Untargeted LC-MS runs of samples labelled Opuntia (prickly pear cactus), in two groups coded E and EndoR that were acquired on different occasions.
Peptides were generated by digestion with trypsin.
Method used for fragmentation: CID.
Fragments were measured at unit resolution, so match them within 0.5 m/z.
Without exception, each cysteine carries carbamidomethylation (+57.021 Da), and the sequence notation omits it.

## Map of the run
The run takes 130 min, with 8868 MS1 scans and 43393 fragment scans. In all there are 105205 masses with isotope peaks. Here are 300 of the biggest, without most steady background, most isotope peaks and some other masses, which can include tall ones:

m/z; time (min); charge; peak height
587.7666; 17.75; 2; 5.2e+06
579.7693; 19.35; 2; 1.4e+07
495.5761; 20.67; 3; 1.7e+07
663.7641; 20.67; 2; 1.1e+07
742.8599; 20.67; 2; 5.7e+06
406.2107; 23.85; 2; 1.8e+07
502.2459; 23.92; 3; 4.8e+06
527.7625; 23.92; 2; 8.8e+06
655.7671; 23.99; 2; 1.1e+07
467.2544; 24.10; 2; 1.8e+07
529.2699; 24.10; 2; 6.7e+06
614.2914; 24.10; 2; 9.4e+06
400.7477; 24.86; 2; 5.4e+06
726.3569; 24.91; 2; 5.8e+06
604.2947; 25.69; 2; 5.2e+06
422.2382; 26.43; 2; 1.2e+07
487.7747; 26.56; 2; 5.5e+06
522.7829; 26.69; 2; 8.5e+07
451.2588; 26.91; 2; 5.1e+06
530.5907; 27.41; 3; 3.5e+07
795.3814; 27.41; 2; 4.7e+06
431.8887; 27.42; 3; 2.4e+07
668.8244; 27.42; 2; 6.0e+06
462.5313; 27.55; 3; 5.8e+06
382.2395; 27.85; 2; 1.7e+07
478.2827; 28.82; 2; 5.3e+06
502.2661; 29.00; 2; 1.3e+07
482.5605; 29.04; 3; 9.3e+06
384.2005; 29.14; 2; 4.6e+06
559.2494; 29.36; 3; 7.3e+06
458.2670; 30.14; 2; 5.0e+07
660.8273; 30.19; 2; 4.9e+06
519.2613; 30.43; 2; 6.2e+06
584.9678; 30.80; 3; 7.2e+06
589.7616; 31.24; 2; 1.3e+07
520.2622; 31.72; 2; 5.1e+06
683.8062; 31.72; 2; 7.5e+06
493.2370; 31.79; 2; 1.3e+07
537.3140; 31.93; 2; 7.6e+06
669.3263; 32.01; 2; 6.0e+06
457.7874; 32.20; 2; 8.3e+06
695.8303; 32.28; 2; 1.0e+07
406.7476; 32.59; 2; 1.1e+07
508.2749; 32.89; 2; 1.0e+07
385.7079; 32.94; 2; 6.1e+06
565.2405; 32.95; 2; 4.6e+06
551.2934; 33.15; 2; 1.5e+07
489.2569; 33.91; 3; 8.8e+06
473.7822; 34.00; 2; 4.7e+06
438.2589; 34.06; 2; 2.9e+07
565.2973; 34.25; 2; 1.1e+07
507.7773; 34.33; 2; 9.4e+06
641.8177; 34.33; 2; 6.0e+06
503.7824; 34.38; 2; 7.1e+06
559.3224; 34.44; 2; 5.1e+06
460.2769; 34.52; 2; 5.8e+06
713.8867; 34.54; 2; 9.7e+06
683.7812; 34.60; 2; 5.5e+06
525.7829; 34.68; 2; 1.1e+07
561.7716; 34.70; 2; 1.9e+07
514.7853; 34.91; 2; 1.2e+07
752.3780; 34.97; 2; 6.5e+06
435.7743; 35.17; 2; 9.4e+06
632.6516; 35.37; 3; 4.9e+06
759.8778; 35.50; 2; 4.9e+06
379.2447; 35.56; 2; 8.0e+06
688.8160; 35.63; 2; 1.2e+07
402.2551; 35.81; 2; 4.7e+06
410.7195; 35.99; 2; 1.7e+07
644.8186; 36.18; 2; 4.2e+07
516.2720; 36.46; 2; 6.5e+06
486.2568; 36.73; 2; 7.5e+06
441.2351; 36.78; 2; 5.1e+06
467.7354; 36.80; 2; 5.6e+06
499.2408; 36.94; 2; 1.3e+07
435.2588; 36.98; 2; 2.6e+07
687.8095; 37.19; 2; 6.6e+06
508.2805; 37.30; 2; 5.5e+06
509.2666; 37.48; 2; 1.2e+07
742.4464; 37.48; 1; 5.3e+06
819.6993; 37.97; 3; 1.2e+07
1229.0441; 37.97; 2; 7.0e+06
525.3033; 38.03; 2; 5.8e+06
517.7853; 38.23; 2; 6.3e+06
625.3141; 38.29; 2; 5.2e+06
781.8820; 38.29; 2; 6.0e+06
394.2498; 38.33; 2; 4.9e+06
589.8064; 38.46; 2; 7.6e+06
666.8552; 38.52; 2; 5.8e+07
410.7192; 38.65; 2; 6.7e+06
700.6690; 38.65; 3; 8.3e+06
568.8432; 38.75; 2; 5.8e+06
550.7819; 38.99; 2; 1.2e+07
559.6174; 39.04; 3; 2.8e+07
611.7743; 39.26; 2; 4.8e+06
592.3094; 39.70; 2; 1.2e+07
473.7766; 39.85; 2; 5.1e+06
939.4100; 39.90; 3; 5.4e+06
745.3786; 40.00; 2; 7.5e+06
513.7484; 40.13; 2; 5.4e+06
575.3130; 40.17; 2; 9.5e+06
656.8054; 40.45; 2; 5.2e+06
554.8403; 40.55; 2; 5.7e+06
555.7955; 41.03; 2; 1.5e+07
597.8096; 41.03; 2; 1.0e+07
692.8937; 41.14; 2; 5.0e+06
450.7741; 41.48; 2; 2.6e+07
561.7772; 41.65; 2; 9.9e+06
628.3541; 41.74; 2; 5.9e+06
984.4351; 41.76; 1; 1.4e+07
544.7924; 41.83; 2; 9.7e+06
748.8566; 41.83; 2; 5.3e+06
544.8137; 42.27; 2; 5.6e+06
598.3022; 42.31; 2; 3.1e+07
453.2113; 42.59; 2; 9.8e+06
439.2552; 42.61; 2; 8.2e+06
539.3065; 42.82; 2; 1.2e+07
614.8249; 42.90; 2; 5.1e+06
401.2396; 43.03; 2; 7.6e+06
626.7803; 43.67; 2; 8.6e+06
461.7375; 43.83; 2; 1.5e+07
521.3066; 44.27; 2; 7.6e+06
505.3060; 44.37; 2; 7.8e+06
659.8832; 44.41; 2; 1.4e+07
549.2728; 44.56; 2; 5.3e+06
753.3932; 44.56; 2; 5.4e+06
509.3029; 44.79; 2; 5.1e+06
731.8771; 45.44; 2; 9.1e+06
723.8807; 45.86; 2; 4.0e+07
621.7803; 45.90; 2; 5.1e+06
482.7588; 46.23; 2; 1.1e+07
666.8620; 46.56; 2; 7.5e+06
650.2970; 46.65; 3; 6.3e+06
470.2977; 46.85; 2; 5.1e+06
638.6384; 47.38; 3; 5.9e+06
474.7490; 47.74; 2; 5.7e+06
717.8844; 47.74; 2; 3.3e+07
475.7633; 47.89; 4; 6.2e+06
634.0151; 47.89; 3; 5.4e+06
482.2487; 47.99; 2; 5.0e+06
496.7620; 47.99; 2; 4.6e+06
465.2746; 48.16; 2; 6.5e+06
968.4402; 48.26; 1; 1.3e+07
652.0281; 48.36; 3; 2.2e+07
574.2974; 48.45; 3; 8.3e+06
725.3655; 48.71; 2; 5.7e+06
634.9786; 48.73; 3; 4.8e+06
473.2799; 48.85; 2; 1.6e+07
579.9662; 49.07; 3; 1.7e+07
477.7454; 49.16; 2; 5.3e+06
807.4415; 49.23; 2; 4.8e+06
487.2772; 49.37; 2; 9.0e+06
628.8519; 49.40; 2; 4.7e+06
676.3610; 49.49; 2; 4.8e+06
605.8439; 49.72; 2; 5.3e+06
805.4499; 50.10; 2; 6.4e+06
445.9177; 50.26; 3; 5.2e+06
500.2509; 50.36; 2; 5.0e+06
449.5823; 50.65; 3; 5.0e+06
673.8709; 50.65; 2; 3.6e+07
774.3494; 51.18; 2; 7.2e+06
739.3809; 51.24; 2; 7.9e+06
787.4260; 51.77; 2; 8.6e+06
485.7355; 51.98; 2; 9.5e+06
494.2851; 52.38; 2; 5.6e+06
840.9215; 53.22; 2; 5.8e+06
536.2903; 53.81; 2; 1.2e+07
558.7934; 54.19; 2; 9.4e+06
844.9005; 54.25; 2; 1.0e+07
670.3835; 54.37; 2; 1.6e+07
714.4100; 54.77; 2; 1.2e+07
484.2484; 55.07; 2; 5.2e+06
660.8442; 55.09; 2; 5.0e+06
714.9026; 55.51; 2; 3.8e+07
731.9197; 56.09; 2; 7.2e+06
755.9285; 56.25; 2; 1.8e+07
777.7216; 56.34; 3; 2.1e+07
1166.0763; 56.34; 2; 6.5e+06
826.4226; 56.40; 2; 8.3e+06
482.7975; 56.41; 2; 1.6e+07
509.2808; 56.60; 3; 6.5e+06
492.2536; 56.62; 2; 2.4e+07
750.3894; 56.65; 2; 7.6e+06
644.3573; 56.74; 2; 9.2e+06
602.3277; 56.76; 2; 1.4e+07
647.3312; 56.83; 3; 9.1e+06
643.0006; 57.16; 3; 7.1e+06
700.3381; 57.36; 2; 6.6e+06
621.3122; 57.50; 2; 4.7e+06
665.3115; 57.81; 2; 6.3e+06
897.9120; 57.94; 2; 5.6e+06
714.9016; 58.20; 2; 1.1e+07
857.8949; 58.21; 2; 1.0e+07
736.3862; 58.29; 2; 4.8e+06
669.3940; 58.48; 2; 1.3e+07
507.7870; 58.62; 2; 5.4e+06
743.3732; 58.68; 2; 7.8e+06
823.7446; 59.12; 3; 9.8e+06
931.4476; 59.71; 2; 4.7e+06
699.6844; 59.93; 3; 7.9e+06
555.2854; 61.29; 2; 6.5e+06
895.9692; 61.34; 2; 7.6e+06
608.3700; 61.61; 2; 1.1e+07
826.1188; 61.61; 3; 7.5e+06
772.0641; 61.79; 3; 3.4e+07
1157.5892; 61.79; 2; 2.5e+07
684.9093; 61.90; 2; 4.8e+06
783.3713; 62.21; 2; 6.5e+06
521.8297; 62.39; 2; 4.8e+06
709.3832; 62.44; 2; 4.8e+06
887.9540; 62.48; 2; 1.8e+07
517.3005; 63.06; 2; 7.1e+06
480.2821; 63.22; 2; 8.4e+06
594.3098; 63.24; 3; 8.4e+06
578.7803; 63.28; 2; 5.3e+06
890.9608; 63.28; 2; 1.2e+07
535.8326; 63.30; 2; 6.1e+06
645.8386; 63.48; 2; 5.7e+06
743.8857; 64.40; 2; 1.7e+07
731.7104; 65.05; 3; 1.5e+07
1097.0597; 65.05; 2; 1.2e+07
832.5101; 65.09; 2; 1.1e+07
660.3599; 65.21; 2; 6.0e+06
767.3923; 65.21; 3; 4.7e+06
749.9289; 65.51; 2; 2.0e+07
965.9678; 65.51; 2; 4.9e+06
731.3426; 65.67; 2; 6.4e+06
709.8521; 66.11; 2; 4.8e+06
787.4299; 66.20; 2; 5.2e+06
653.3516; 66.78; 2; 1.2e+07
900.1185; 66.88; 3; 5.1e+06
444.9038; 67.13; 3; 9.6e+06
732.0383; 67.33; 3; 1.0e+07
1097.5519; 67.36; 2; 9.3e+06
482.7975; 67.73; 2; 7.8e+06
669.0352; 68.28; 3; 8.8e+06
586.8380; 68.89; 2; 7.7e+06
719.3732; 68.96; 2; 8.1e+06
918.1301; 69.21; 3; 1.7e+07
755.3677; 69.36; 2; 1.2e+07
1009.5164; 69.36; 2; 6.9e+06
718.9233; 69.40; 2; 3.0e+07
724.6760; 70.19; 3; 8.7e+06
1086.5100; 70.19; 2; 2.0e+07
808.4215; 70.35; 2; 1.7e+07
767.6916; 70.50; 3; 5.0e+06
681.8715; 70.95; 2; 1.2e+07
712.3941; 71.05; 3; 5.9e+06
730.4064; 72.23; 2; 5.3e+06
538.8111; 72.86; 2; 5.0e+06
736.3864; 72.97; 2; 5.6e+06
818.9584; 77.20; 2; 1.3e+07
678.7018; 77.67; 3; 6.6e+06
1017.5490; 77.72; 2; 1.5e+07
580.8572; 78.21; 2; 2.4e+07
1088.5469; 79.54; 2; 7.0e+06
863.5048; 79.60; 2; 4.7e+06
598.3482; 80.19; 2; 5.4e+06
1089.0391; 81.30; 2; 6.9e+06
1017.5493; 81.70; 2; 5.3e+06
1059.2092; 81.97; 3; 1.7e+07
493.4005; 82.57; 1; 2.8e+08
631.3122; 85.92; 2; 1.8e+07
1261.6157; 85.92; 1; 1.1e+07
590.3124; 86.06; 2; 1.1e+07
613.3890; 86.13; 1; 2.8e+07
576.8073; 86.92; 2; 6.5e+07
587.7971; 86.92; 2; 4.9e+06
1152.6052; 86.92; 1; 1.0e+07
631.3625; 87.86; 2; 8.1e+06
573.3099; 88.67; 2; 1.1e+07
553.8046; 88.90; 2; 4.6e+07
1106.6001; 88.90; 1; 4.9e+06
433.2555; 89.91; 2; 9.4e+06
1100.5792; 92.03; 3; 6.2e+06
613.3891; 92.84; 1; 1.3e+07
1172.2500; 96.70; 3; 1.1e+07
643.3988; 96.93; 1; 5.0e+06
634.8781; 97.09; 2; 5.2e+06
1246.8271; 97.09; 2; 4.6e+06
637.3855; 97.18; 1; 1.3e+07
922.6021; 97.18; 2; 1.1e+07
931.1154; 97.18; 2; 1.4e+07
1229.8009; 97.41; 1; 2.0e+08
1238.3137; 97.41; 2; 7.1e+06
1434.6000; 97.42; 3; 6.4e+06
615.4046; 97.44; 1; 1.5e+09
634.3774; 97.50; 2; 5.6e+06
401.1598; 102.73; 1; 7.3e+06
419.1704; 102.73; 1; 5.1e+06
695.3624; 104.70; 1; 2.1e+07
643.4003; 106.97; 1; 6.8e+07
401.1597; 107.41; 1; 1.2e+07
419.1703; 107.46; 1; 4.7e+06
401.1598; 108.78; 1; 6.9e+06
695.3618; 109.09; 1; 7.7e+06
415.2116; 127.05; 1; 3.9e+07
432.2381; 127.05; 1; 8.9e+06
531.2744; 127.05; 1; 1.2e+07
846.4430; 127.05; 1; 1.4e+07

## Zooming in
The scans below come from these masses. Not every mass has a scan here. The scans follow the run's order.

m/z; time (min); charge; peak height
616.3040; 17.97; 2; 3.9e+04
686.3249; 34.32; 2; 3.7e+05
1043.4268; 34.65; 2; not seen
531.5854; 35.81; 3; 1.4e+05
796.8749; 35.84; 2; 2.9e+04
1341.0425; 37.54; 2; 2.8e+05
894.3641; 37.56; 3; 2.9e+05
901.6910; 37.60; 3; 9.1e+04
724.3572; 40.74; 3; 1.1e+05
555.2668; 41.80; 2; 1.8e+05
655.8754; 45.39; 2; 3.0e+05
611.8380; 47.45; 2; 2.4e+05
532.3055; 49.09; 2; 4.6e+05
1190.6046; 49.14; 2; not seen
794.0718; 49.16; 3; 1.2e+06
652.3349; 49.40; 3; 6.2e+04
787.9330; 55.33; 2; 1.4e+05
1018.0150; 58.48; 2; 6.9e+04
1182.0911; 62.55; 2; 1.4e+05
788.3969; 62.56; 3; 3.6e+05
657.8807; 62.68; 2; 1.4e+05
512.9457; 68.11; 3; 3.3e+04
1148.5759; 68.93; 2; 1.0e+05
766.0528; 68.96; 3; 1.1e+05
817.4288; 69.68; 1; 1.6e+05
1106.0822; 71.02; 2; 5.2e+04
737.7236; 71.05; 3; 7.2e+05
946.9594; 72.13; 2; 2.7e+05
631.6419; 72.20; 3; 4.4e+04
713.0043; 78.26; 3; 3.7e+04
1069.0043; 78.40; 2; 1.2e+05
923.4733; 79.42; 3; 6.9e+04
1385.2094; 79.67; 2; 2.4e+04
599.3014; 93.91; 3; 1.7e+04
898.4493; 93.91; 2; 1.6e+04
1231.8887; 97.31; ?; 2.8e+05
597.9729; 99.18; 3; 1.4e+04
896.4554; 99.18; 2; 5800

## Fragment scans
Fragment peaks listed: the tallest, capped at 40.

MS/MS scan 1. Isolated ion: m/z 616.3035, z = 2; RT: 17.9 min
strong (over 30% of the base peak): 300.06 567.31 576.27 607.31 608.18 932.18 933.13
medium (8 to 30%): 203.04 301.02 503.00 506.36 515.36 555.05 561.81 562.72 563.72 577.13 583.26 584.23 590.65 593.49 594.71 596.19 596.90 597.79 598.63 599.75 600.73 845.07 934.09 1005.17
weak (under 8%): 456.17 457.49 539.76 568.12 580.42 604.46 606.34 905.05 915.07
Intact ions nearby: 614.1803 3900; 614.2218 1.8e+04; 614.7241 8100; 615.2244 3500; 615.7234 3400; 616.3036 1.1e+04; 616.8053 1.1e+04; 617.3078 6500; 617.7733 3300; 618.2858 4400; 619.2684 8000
Putative peptide: KVVEM[+15.9949]QNSPPS - 99%
Peak annotations: {"203.04": "y2", "300.06": "y3", "456.17": "b4", "515.36": "b9++", "607.31": "precursor-H2O++", "932.18": "b8", "933.13": "b8 iso1"}

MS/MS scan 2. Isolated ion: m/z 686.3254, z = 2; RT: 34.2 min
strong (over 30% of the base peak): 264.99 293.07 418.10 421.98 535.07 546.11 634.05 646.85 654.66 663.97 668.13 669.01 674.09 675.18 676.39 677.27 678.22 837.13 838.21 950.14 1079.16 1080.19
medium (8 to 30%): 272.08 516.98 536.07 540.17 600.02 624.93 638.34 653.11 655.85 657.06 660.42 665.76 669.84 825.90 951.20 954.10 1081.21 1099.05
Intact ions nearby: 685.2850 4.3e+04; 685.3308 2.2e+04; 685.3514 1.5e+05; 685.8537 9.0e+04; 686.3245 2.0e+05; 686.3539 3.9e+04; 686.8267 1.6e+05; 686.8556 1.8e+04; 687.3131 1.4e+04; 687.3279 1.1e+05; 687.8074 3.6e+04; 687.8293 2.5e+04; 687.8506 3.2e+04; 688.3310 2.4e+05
Putative peptide: YEELYEQNGVK - 90%
Peak annotations: {"264.99": "a2", "293.07": "b2", "421.98": "b3", "516.98": "b4-H2O", "535.07": "b4", "540.17": "y9++", "657.06": "y6-NH3", "674.09": "y6", "677.27": "precursor-H2O++", "837.13": "y7", "838.21": "y7 iso1", "950.14": "y8", "951.20": "y8 iso1", "1079.16": "y9", "1080.19": "y9 iso1"}

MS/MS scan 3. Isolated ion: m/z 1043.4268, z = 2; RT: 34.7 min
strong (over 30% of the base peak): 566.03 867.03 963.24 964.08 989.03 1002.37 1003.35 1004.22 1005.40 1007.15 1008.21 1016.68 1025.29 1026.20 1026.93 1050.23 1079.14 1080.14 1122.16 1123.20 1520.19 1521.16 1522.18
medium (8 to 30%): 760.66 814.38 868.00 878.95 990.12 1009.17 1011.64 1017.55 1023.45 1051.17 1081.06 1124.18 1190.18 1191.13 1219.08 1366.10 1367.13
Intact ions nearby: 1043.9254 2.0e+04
Putative peptide: SGEYEPSEQPDPDTDYEK - 60%
Peak annotations: {"566.03": "b5", "760.66": "y13++", "867.03": "y7", "868.00": "y7 iso1", "878.95": "b8", "1007.15": "b9", "1008.21": "b9 iso1", "1079.14": "y9", "1080.14": "y9 iso1", "1190.18": "y10-NH3", "1191.13": "y10-NH3 iso1", "1219.08": "b11", "1520.19": "y13", "1521.16": "y13 iso1"}

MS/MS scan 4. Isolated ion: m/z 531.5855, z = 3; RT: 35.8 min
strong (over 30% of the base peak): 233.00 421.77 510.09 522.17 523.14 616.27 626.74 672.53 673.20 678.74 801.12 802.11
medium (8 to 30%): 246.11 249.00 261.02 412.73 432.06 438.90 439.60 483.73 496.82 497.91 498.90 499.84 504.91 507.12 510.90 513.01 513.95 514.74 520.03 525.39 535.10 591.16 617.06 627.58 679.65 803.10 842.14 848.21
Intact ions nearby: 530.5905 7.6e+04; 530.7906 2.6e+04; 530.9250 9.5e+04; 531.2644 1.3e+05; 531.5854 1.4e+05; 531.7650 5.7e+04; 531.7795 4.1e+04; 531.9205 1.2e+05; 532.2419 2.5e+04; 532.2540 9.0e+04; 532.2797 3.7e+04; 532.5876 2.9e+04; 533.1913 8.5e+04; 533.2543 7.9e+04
Putative peptide: TM[+15.9949]IYPEPGFEQHK - 99%
Peak annotations: {"249.00": "b2", "421.77": "y7++", "525.39": "b4", "535.10": "y9++", "591.16": "b10++", "616.27": "y10++", "673.20": "y11++", "848.21": "b7"}

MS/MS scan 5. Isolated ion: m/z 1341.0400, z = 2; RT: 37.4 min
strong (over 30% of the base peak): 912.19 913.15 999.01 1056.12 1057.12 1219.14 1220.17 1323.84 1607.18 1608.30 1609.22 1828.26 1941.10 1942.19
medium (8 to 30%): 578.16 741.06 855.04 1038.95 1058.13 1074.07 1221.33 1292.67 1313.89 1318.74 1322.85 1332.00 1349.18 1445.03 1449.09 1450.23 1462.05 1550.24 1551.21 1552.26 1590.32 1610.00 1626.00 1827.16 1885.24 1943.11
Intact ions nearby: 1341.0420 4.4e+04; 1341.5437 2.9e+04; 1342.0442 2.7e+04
Putative peptide: YGSDDTTGGGYGTTEYGSGGGYGSTEGK - 90%
Peak annotations: {"578.16": "y6", "741.06": "y7", "855.04": "y9", "912.19": "y10", "999.01": "y11", "1056.12": "y12", "1057.12": "y12 iso1", "1074.07": "b11", "1219.14": "y13", "1332.00": "precursor-H2O++", "1550.24": "y16", "1551.21": "y16 iso1", "1590.32": "y17-NH3"}

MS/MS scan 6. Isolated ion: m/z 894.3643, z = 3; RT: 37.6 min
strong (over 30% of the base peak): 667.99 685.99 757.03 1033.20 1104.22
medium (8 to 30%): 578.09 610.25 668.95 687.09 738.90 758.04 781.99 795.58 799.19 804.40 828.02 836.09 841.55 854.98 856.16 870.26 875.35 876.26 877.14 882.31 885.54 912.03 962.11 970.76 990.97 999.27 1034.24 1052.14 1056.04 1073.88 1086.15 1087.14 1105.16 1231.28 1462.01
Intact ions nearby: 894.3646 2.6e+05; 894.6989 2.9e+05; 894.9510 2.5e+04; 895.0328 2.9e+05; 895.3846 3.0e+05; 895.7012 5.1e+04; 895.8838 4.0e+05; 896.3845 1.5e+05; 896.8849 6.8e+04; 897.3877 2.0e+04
Same neutral mass as scan 5, at another charge and at about the same time. Recurring here: that scan's y6, y9, y10 and y11.
Putative peptide: YGSDDTTGGGYGTTEYGSGGGYGSTEGK - 90%
Peak annotations: {"578.09": "y6", "836.09": "b9-H2O", "841.55": "b17++", "854.98": "y9", "876.26": "b18-H2O++", "885.54": "y18++ or b18++", "912.03": "y10", "970.76": "b21++", "999.27": "y11", "1052.14": "b22++", "1056.04": "y12 or b11-H2O"}

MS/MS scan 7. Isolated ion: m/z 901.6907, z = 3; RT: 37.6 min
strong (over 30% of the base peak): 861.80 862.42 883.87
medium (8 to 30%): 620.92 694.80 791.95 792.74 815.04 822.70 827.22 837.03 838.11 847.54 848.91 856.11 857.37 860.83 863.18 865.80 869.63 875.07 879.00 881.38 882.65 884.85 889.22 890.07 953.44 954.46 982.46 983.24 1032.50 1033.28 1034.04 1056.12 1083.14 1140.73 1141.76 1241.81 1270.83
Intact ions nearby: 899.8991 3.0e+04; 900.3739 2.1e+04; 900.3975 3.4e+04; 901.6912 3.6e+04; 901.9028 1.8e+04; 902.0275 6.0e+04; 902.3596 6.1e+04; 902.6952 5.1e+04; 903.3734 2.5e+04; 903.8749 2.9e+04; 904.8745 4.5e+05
Putative peptide: YGSDDTTGGGYGTTEYGSGGGYGSTEGK and a sodium ion in place of a proton (+21.982 Da), position not fixed by the fragments - 40%
Peak annotations: {"953.44": "b20++", "1033.28": "y22++", "1270.83": "y27++"}

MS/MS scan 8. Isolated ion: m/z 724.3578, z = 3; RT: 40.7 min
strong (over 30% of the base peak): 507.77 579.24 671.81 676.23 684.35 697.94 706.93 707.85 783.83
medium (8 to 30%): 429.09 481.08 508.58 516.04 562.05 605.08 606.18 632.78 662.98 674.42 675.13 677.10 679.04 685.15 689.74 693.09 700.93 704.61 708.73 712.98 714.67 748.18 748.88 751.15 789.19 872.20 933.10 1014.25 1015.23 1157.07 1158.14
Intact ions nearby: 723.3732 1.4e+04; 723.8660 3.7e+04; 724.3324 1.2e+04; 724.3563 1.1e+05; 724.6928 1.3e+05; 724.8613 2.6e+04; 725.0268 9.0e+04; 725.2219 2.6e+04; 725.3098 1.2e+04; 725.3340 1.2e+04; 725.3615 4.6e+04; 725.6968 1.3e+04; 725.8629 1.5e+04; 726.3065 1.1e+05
Putative peptide: VSIEGGEGGDQQPQIAAAATSGK - 90%
Peak annotations: {"429.09": "b4", "507.77": "y11++", "516.04": "y6-H2O", "579.24": "b12++", "605.08": "y7", "676.23": "y8", "684.35": "y14-H2O++", "693.09": "y14++", "748.18": "b15++", "783.83": "b16++", "789.19": "y9", "872.20": "y19++", "1014.25": "y11"}

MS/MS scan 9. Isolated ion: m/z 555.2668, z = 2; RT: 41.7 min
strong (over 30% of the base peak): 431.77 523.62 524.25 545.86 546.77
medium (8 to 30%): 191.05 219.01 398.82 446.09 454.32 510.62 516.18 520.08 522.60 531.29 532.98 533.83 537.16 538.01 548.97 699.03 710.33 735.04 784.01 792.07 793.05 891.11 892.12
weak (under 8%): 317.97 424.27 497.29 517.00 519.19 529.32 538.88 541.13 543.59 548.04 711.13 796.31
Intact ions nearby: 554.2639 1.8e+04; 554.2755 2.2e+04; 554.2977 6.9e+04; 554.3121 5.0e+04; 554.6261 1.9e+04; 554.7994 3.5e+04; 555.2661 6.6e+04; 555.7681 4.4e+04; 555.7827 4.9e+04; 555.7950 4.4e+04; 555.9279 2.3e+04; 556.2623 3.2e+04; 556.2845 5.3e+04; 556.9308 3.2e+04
Putative peptide: AFVGWGTDEK - 99%
Peak annotations: {"191.05": "a2", "219.01": "b2", "317.97": "b3", "446.09": "y8++", "545.86": "precursor-H2O++", "548.97": "y5", "735.04": "y6", "792.07": "y7", "793.05": "y7 iso1", "891.11": "y8", "892.12": "y8 iso1"}

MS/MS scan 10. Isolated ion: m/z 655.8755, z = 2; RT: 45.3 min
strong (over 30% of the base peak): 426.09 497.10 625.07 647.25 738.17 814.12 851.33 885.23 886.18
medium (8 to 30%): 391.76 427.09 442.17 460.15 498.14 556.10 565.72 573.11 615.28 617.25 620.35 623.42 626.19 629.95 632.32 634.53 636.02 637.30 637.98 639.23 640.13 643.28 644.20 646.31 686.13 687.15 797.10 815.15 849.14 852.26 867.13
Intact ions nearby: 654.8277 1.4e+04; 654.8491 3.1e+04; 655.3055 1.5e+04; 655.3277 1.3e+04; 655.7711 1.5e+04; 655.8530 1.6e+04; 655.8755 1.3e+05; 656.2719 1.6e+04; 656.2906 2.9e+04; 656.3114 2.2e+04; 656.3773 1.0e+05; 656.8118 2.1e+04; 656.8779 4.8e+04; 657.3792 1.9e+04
Putative peptide: GSTTILLQAPGPR - 90%
Peak annotations: {"426.09": "y4", "427.09": "y4 iso1", "460.15": "b5", "497.10": "y5", "498.14": "y5 iso1", "573.11": "b6", "625.07": "y6", "626.19": "y6 iso1", "686.13": "b7", "738.17": "y7", "814.12": "b8", "851.33": "y8", "852.26": "y8 iso1", "885.23": "b9", "886.18": "b9 iso1"}

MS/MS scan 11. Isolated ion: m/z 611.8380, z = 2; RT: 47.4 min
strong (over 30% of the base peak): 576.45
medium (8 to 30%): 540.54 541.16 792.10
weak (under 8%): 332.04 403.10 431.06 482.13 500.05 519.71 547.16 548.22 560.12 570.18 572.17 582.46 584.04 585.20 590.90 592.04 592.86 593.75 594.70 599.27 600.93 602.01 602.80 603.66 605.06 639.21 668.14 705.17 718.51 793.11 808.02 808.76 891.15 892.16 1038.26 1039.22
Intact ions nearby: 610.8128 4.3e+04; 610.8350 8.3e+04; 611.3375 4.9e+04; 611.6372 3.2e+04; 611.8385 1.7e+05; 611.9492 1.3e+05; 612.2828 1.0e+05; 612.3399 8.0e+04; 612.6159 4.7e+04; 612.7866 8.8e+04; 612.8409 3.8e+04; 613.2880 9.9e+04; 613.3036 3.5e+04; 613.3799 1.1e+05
Putative peptide: IAFVSSASALEK - 99%
Peak annotations: {"332.04": "b3", "403.10": "a4", "431.06": "b4", "500.05": "b5-H2O", "519.71": "y10++", "547.16": "y5", "605.06": "b6", "705.17": "y7", "792.10": "y8", "793.11": "y8 iso1"}

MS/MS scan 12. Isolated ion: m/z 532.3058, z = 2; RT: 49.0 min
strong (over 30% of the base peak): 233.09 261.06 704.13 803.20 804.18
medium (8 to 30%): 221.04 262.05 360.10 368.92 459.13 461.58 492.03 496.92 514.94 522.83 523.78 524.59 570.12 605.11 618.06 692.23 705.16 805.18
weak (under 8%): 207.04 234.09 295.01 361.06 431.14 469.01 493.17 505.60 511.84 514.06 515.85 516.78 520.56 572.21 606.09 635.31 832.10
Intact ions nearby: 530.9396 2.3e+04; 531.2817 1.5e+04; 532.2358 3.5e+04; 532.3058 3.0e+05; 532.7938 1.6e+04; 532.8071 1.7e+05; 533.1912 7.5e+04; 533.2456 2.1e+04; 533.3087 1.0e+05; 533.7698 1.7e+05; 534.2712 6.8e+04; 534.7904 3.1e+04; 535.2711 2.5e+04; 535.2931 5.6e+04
Putative peptide: FIVVIDETK - 99%
Peak annotations: {"233.09": "a2", "261.06": "b2", "360.10": "b3", "431.14": "a4", "459.13": "b4", "492.03": "y4", "493.17": "y4 iso1", "572.21": "b5", "605.11": "y5", "606.09": "y5 iso1", "704.13": "y6", "705.16": "y6 iso1", "803.20": "y7", "804.18": "y7 iso1"}

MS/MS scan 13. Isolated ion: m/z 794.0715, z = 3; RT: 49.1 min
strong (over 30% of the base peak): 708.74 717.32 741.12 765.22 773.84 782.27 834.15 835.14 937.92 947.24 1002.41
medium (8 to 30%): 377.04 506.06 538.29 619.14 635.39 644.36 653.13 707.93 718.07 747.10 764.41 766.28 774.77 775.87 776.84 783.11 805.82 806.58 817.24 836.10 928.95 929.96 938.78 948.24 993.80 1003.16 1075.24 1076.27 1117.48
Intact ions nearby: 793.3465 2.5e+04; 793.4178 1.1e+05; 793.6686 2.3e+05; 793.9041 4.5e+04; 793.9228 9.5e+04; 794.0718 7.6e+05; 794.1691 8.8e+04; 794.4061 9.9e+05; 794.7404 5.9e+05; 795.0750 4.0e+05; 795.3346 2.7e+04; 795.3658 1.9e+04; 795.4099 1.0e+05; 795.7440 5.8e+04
Putative peptide: QLLLHPESDNSAQLSQIETEK - 90%
Peak annotations: {"377.04": "y3", "506.06": "y4", "538.29": "y9++", "619.14": "y5", "644.36": "b12-H2O++", "653.13": "b12++", "717.32": "b13++", "747.10": "y6", "773.84": "b14++", "817.24": "b15++ or y7-NH3", "834.15": "y7", "835.14": "y7 iso1", "928.95": "b17-H2O++", "937.92": "b17++", "947.24": "y8", "948.24": "y8 iso1", "1002.41": "b18++", "1075.24": "y9", "1076.27": "y9 iso1", "1117.48": "b20++ or y20-H2O++"}

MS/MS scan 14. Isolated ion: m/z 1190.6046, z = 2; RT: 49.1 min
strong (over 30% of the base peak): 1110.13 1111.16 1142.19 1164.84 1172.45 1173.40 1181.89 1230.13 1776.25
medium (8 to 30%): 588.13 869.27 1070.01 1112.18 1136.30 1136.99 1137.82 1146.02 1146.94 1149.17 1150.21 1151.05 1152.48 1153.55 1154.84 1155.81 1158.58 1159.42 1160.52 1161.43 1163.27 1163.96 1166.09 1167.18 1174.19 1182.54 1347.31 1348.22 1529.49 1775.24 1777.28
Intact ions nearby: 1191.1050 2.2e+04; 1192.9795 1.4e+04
Putative peptide: QLLLHPESDNSAQLSQIETEK - 60%
Peak annotations: {"1070.01": "y19++", "1181.89": "precursor-H2O++"}

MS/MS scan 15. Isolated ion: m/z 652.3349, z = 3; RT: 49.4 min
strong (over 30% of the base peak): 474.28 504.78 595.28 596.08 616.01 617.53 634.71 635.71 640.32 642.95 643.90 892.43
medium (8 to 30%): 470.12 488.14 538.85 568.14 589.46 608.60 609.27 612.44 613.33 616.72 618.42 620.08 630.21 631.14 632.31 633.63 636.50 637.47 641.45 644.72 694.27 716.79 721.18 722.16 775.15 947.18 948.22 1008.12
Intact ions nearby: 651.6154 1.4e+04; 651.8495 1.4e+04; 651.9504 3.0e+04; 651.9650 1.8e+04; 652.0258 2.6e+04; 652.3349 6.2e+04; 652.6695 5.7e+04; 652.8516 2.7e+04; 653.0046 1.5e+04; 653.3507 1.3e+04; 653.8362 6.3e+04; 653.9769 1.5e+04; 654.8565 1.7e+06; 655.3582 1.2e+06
Putative peptide: TLHGLQAPEPSSTLFNDK - 60%
Peak annotations: {"474.28": "b9++", "504.78": "y9++", "617.53": "y11++", "716.79": "b14++", "721.18": "b7", "947.18": "b9"}

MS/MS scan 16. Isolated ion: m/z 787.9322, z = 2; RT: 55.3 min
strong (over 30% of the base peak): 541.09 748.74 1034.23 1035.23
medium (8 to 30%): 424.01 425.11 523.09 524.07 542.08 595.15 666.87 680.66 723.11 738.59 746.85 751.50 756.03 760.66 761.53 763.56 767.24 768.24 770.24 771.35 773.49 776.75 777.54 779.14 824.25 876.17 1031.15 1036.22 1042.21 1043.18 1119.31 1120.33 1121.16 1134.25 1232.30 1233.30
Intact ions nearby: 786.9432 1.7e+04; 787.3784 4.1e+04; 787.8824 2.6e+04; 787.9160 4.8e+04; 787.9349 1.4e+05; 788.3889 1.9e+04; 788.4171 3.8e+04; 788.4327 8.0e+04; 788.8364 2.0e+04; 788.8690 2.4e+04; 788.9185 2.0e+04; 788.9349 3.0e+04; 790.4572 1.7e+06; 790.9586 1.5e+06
Putative peptide: ELAQVPLTQGIYSR - 90%
Peak annotations: {"424.01": "b4-H2O", "523.09": "b5-H2O", "541.09": "b5", "542.08": "b5 iso1", "595.15": "y5", "666.87": "y12++", "723.11": "y6", "824.25": "y7", "1034.23": "y9", "1035.23": "y9 iso1"}

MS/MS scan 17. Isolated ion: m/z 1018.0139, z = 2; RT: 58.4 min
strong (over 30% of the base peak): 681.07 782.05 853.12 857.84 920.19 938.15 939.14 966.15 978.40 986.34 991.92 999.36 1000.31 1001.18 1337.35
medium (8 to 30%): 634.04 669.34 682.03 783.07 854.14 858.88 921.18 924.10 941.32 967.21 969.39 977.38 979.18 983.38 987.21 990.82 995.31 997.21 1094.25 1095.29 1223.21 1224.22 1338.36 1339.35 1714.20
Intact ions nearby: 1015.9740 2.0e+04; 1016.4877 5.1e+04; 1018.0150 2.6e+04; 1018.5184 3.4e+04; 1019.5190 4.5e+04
Putative peptide: ANLTNANLEGALATGNTSFR - 90%
Peak annotations: {"681.07": "y6", "782.05": "y7", "783.07": "y7 iso1", "853.12": "y8", "854.14": "y8 iso1", "924.10": "b9-NH3", "941.32": "b9", "966.15": "y9", "967.21": "y9 iso1", "1094.25": "y11", "1095.29": "y11 iso1", "1223.21": "y12", "1224.22": "y12 iso1"}

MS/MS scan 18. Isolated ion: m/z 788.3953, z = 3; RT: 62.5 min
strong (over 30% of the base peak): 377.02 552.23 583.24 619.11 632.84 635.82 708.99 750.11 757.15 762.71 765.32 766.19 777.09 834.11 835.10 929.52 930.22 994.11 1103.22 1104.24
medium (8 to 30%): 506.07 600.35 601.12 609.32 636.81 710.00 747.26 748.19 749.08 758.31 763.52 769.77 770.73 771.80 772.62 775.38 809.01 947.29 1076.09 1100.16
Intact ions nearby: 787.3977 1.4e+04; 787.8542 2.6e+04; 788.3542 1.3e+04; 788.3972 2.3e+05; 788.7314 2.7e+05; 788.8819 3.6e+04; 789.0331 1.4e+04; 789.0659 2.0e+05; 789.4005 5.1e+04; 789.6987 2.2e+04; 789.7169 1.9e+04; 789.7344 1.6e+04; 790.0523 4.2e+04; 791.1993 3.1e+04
Relative to scan 13, the neutral mass is about 17.03 Da lighter. Recurring here: scan 13's y3, y4, y5, y6 and y8. Shifted by that mass, divided by the ion's charge: scan 13's b13++ to 708.99, b14++ to 765.32, b17++ to 929.52, b18++ to 994.11.
Putative peptide: [-17.0265]-QLLLHPESDNSAQLSQIETEK - 90%
Peak annotations: {"377.02": "y3", "506.07": "y4", "600.35": "b11-H2O++", "609.32": "b11++", "619.11": "y5", "635.82": "b12-H2O++", "708.99": "b13++", "747.26": "y6", "765.32": "b14++", "775.38": "y14++", "809.01": "b15++", "929.52": "b17++", "947.29": "y8", "994.11": "b18++"}

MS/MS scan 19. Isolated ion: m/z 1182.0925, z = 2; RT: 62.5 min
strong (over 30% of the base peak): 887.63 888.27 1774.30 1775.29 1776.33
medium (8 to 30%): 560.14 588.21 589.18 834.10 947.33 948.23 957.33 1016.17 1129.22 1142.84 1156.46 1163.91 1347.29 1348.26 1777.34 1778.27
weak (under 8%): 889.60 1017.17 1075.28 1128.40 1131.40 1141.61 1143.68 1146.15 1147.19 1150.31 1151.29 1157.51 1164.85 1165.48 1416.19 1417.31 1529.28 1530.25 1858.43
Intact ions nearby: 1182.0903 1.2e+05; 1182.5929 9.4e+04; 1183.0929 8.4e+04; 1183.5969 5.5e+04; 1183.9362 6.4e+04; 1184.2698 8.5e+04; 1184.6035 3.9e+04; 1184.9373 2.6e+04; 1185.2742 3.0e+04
Compared with scan 13, the neutral mass is about 17.02 Da lighter. The peaks in common include scan 13's y7, y8 and y9.
Putative peptide: [-17.0265]-QLLLHPESDNSAQLSQIETEK - 90%
Peak annotations: {"560.14": "a5", "588.21": "b5", "589.18": "b5 iso1", "834.10": "y7", "888.27": "y16++", "947.33": "y8", "957.33": "y17++", "1016.17": "b9", "1017.17": "b9 iso1", "1075.28": "y9", "1128.40": "y10-H2O", "1129.22": "y10-NH3", "1146.15": "y10", "1347.29": "y12", "1348.26": "y12 iso1", "1416.19": "b13", "1529.28": "b14", "1530.25": "b14 iso1"}

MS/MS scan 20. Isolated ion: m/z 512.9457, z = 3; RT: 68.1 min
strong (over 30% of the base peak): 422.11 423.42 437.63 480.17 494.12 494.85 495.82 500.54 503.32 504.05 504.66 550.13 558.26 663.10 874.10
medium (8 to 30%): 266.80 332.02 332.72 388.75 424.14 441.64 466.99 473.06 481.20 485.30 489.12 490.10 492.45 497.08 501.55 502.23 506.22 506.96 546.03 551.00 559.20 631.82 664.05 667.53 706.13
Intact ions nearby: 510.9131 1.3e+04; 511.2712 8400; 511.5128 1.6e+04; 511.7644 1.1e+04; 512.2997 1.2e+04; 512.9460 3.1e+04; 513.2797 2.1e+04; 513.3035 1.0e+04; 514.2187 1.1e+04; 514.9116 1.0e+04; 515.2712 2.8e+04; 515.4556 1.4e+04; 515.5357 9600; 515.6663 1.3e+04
Putative peptide: FEHLSFLIQFAGK - 99%
Peak annotations: {"332.02": "y6++", "388.75": "y7++", "422.11": "y4", "437.63": "b7++", "485.30": "b8-H2O++", "494.12": "b8++", "506.96": "precursor-H2O+++", "550.13": "y5", "551.00": "y5 iso1", "558.26": "b9++", "631.82": "b10++", "663.10": "y6", "664.05": "y6 iso1", "667.53": "b11++", "874.10": "b7"}

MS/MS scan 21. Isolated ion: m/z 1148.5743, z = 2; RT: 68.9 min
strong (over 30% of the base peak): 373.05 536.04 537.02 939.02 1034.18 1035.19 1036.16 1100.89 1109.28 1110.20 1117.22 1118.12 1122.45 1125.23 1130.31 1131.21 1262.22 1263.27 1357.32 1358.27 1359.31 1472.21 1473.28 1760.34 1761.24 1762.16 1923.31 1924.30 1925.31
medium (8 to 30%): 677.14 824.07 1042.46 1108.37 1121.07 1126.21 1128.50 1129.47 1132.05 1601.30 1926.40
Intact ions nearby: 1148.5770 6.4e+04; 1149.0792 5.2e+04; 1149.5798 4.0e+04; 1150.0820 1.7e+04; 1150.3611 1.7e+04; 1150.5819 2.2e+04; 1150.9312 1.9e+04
Putative peptide: VIM[+15.9949]ATYEDPLLGDVQVYPEK - 80%
Peak annotations: {"373.05": "y3", "536.04": "y4", "537.02": "y4 iso1", "677.14": "b6-H2O", "824.07": "b7", "939.02": "b8", "1034.18": "y9", "1035.19": "y9 iso1", "1042.46": "y18++", "1129.47": "y10-H2O", "1131.21": "b10-H2O", "1132.05": "b10-H2O iso1", "1262.22": "b11", "1263.27": "b11 iso1", "1357.32": "y12", "1358.27": "y12 iso1"}

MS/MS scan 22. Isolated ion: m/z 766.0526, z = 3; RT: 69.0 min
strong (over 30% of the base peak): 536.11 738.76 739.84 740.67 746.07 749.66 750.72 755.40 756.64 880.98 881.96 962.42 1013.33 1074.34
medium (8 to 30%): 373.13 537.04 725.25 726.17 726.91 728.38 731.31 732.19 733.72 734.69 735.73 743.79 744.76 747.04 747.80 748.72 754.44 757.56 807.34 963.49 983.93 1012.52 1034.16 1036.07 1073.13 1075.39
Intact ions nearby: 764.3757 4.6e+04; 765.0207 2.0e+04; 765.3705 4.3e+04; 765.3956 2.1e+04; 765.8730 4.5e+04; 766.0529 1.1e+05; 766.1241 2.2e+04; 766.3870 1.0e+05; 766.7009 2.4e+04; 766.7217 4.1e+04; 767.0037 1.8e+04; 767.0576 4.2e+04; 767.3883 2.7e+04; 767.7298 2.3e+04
Putative peptide: VIM[+15.9949]ATYEDPLLGDVQVYPEK - 55%; else VIMATYEDP[+15.9949]LLGDVQVYPEK - 5%
Peak annotations (top candidate): {"373.13": "y3", "536.11": "y4", "537.04": "y4 iso1", "880.98": "b16++", "962.42": "b17++"}

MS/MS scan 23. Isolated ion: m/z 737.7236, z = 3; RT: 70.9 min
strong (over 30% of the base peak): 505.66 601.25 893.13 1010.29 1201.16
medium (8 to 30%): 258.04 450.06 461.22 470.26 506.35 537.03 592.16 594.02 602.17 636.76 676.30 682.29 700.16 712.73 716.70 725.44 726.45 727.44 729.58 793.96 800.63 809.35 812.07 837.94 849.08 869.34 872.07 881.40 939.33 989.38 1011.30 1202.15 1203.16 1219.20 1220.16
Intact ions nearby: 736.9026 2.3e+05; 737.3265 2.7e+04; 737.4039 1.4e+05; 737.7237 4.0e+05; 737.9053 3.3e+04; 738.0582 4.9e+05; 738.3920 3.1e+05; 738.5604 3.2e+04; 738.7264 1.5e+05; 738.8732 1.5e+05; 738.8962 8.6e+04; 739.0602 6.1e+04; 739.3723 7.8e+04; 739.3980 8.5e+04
Putative peptide: KGELALLTIAPEYAFGSSESK - 90%
Peak annotations: {"450.06": "y4", "470.26": "b9++", "505.66": "b10++", "537.03": "y5", "592.16": "y11-H2O++", "594.02": "y6", "601.25": "y11++", "636.76": "y12++", "700.16": "b13++", "809.35": "b15++", "812.07": "y8", "837.94": "b16++", "881.40": "b17++", "939.33": "b9", "989.38": "b19++", "1010.29": "b10", "1011.30": "b10 iso1", "1201.16": "y11", "1202.15": "y11 iso1"}

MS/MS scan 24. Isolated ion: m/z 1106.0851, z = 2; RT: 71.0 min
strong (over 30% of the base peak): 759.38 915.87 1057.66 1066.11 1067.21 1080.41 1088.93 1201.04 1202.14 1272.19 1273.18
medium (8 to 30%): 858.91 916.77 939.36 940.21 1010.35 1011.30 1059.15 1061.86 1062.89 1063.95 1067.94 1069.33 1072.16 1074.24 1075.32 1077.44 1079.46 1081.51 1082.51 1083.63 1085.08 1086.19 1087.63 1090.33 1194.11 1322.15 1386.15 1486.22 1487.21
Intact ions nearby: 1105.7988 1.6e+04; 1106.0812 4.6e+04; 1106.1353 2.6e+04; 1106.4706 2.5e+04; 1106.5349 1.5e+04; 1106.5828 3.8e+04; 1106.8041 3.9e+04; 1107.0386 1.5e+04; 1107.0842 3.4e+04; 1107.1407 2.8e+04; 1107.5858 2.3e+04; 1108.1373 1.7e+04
The same neutral mass as scan 23, at another charge and at about the same time. Recurring here: scan 23's b9, b10 and y11.
Putative peptide: KGELALLTIAPEYAFGSSESK - 60%
Peak annotations: {"939.36": "b9", "940.21": "b9 iso1", "1010.35": "b10", "1011.30": "b10 iso1", "1086.19": "y10-H2O", "1090.33": "b11-NH3", "1201.04": "y11", "1202.14": "y11 iso1", "1272.19": "y12", "1486.22": "y14", "1487.21": "y14 iso1"}

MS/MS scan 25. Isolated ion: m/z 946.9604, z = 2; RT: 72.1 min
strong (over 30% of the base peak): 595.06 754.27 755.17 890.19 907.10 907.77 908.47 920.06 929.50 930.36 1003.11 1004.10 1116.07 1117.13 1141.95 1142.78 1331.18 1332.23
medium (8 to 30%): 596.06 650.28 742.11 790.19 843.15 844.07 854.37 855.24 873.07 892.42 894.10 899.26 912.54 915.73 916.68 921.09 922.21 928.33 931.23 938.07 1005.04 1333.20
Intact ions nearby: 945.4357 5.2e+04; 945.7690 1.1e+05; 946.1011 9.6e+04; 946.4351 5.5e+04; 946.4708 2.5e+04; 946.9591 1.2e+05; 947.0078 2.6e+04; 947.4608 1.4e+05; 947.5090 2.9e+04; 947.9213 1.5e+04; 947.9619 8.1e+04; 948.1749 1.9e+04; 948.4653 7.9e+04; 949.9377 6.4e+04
Putative peptide: ALETFSQLCTFDYGLK - 99%
Peak annotations: {"595.06": "y5", "742.11": "y6", "790.19": "y13++", "843.15": "y7", "873.07": "b8-NH3", "890.19": "b8", "1003.11": "y8", "1116.07": "y9", "1331.18": "y11", "1332.23": "y11 iso1"}

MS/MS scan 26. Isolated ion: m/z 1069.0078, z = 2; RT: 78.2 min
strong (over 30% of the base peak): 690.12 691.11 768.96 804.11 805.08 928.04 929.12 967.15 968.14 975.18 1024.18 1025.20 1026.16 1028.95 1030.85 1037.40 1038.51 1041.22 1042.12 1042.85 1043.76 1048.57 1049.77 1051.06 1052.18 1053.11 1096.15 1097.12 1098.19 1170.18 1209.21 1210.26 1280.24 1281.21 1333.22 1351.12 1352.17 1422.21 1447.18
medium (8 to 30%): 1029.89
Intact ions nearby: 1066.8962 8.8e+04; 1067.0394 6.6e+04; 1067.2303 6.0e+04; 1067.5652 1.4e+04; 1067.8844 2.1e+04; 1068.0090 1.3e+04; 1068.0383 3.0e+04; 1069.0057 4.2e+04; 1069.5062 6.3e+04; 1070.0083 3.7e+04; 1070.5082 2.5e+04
Putative peptide: GIDENWAAALEYNPEAFAR - 90%
Peak annotations: {"690.12": "y6", "804.11": "y7", "805.08": "y7 iso1", "928.04": "b9", "967.15": "y8", "968.14": "y8 iso1", "1041.22": "b10", "1096.15": "y9", "1097.12": "y9 iso1", "1170.18": "b11", "1209.21": "y10", "1210.26": "y10 iso1", "1280.24": "y11", "1281.21": "y11 iso1"}

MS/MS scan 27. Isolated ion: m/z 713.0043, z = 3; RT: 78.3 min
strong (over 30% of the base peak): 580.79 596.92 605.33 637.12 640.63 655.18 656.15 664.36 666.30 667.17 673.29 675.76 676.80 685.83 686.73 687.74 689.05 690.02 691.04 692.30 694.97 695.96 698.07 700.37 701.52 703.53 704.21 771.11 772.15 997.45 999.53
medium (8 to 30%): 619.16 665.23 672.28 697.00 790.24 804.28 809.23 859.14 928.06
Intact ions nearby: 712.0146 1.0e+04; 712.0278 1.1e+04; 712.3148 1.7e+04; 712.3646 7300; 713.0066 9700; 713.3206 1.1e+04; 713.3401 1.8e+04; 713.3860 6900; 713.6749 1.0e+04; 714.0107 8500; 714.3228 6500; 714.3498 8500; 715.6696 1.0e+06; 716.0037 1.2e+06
Putative peptide: GIDENWAAALEYNPEAFAR - 90%
Peak annotations: {"605.33": "y10++", "672.28": "y6-H2O", "676.80": "y12++", "804.28": "y7"}

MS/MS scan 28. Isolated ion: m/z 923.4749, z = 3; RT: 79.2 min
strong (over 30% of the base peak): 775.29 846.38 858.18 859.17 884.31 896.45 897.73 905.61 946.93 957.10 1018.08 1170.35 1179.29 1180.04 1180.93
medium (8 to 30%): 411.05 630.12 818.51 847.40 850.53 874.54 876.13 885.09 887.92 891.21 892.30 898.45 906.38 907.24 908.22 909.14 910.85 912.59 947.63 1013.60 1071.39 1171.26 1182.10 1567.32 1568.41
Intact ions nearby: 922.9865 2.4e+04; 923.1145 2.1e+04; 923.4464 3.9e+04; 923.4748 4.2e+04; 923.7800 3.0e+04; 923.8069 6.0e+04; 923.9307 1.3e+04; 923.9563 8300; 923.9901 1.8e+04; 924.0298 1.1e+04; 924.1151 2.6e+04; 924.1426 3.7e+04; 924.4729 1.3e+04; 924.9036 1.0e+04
Putative peptide: LSPLPPEPADFYNPTATVDIPLDSAK - 60%
Peak annotations: {"411.05": "b4", "630.12": "y6", "858.18": "y8", "859.17": "y8 iso1", "876.13": "y16++", "884.31": "b9-H2O", "946.93": "b18-H2O++", "957.10": "y9", "1013.60": "b19++", "1018.08": "y19++", "1179.29": "y22++"}

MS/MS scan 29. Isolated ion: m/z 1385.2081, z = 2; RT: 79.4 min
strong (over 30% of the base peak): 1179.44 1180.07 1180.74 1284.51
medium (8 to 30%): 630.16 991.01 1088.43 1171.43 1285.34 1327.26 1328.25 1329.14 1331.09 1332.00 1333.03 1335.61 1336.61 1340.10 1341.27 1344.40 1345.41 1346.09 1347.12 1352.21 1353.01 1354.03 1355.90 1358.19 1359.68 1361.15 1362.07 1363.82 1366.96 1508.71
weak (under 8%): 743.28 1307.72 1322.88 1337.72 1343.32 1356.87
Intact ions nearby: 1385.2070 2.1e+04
Putative peptide: LSPLPPEPADFYNPTATVDIPLDSAK at M+1 - 60%
Peak annotations: {"630.16": "y6", "743.28": "y7", "1179.44": "y22++", "1284.51": "y24++", "1327.26": "b12 or y13"}

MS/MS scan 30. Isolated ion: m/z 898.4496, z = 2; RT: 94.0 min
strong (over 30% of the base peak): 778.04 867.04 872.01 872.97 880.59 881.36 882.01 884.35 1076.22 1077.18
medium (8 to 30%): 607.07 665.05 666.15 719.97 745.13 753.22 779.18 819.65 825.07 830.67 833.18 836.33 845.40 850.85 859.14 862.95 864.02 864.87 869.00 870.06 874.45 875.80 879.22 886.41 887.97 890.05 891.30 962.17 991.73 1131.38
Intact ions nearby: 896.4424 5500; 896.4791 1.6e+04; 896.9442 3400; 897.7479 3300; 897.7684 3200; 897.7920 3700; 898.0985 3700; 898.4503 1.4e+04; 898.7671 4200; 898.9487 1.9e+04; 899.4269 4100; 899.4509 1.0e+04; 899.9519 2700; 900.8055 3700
Putative peptide: FSDEQINAILDEVFR - 99%
Peak annotations: {"607.07": "b5", "665.05": "y5", "719.97": "b6", "778.04": "y6", "779.18": "y6 iso1", "891.30": "y7", "962.17": "y8", "1076.22": "y9", "1077.18": "y9 iso1", "1131.38": "b10"}

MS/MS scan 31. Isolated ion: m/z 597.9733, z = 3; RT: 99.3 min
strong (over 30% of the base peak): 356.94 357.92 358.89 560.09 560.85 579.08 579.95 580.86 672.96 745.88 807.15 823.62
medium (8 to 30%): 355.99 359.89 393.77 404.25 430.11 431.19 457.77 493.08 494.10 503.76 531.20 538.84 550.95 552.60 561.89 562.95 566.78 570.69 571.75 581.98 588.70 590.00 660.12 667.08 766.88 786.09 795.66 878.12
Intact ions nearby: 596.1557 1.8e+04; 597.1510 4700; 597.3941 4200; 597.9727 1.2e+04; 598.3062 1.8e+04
Putative peptide: DSVEEIIQAFEAEALK - 99%
Peak annotations: {"404.25": "y7++", "457.77": "b8++", "493.08": "b9++", "503.76": "y9++", "531.20": "y5", "560.09": "b5 or y10++", "566.78": "b10++", "660.12": "y6", "672.96": "b6", "745.88": "y13++", "766.88": "b14++", "786.09": "b7", "795.66": "y14++", "807.15": "y7", "823.62": "b15++", "878.12": "y8"}

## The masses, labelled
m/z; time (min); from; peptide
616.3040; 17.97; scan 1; KVVEM[+15.9949]QNSPPS
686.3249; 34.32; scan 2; YEELYEQNGVK
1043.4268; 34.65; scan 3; SGEYEPSEQPDPDTDYEK (uncertain)
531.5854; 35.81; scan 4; TM[+15.9949]IYPEPGFEQHK
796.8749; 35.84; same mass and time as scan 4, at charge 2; TM[+15.9949]IYPEPGFEQHK
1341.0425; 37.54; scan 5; YGSDDTTGGGYGTTEYGSGGGYGSTEGK
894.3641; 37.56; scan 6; YGSDDTTGGGYGTTEYGSGGGYGSTEGK
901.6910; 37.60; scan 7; YGSDDTTGGGYGTTEYGSGGGYGSTEGK plus a sodium ion in place of a proton (+21.982 Da), site not determined (only a guess)
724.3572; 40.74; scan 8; VSIEGGEGGDQQPQIAAAATSGK
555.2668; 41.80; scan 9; AFVGWGTDEK
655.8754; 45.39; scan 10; GSTTILLQAPGPR
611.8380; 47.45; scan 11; IAFVSSASALEK
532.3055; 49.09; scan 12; FIVVIDETK
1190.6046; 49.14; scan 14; QLLLHPESDNSAQLSQIETEK (uncertain)
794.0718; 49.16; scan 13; QLLLHPESDNSAQLSQIETEK
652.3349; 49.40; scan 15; TLHGLQAPEPSSTLFNDK (uncertain)
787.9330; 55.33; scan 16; ELAQVPLTQGIYSR
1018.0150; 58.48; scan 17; ANLTNANLEGALATGNTSFR
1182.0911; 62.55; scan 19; [-17.0265]-QLLLHPESDNSAQLSQIETEK
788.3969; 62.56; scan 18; [-17.0265]-QLLLHPESDNSAQLSQIETEK
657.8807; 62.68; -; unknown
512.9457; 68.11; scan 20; FEHLSFLIQFAGK
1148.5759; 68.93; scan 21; VIM[+15.9949]ATYEDPLLGDVQVYPEK (uncertain)
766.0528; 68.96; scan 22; VIM[+15.9949]ATYEDPLLGDVQVYPEK (uncertain)
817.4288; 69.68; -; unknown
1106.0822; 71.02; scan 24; KGELALLTIAPEYAFGSSESK (uncertain)
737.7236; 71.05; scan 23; KGELALLTIAPEYAFGSSESK
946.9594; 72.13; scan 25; ALETFSQLCTFDYGLK
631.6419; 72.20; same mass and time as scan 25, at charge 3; ALETFSQLCTFDYGLK
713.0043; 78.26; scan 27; GIDENWAAALEYNPEAFAR
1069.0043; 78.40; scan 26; GIDENWAAALEYNPEAFAR
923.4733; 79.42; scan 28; LSPLPPEPADFYNPTATVDIPLDSAK (uncertain)
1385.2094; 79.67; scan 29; LSPLPPEPADFYNPTATVDIPLDSAK at M+1 (uncertain)
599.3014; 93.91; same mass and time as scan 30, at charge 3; FSDEQINAILDEVFR
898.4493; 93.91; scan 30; FSDEQINAILDEVFR
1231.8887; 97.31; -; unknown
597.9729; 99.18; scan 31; DSVEEIIQAFEAEALK
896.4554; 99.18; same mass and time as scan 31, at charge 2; DSVEEIIQAFEAEALK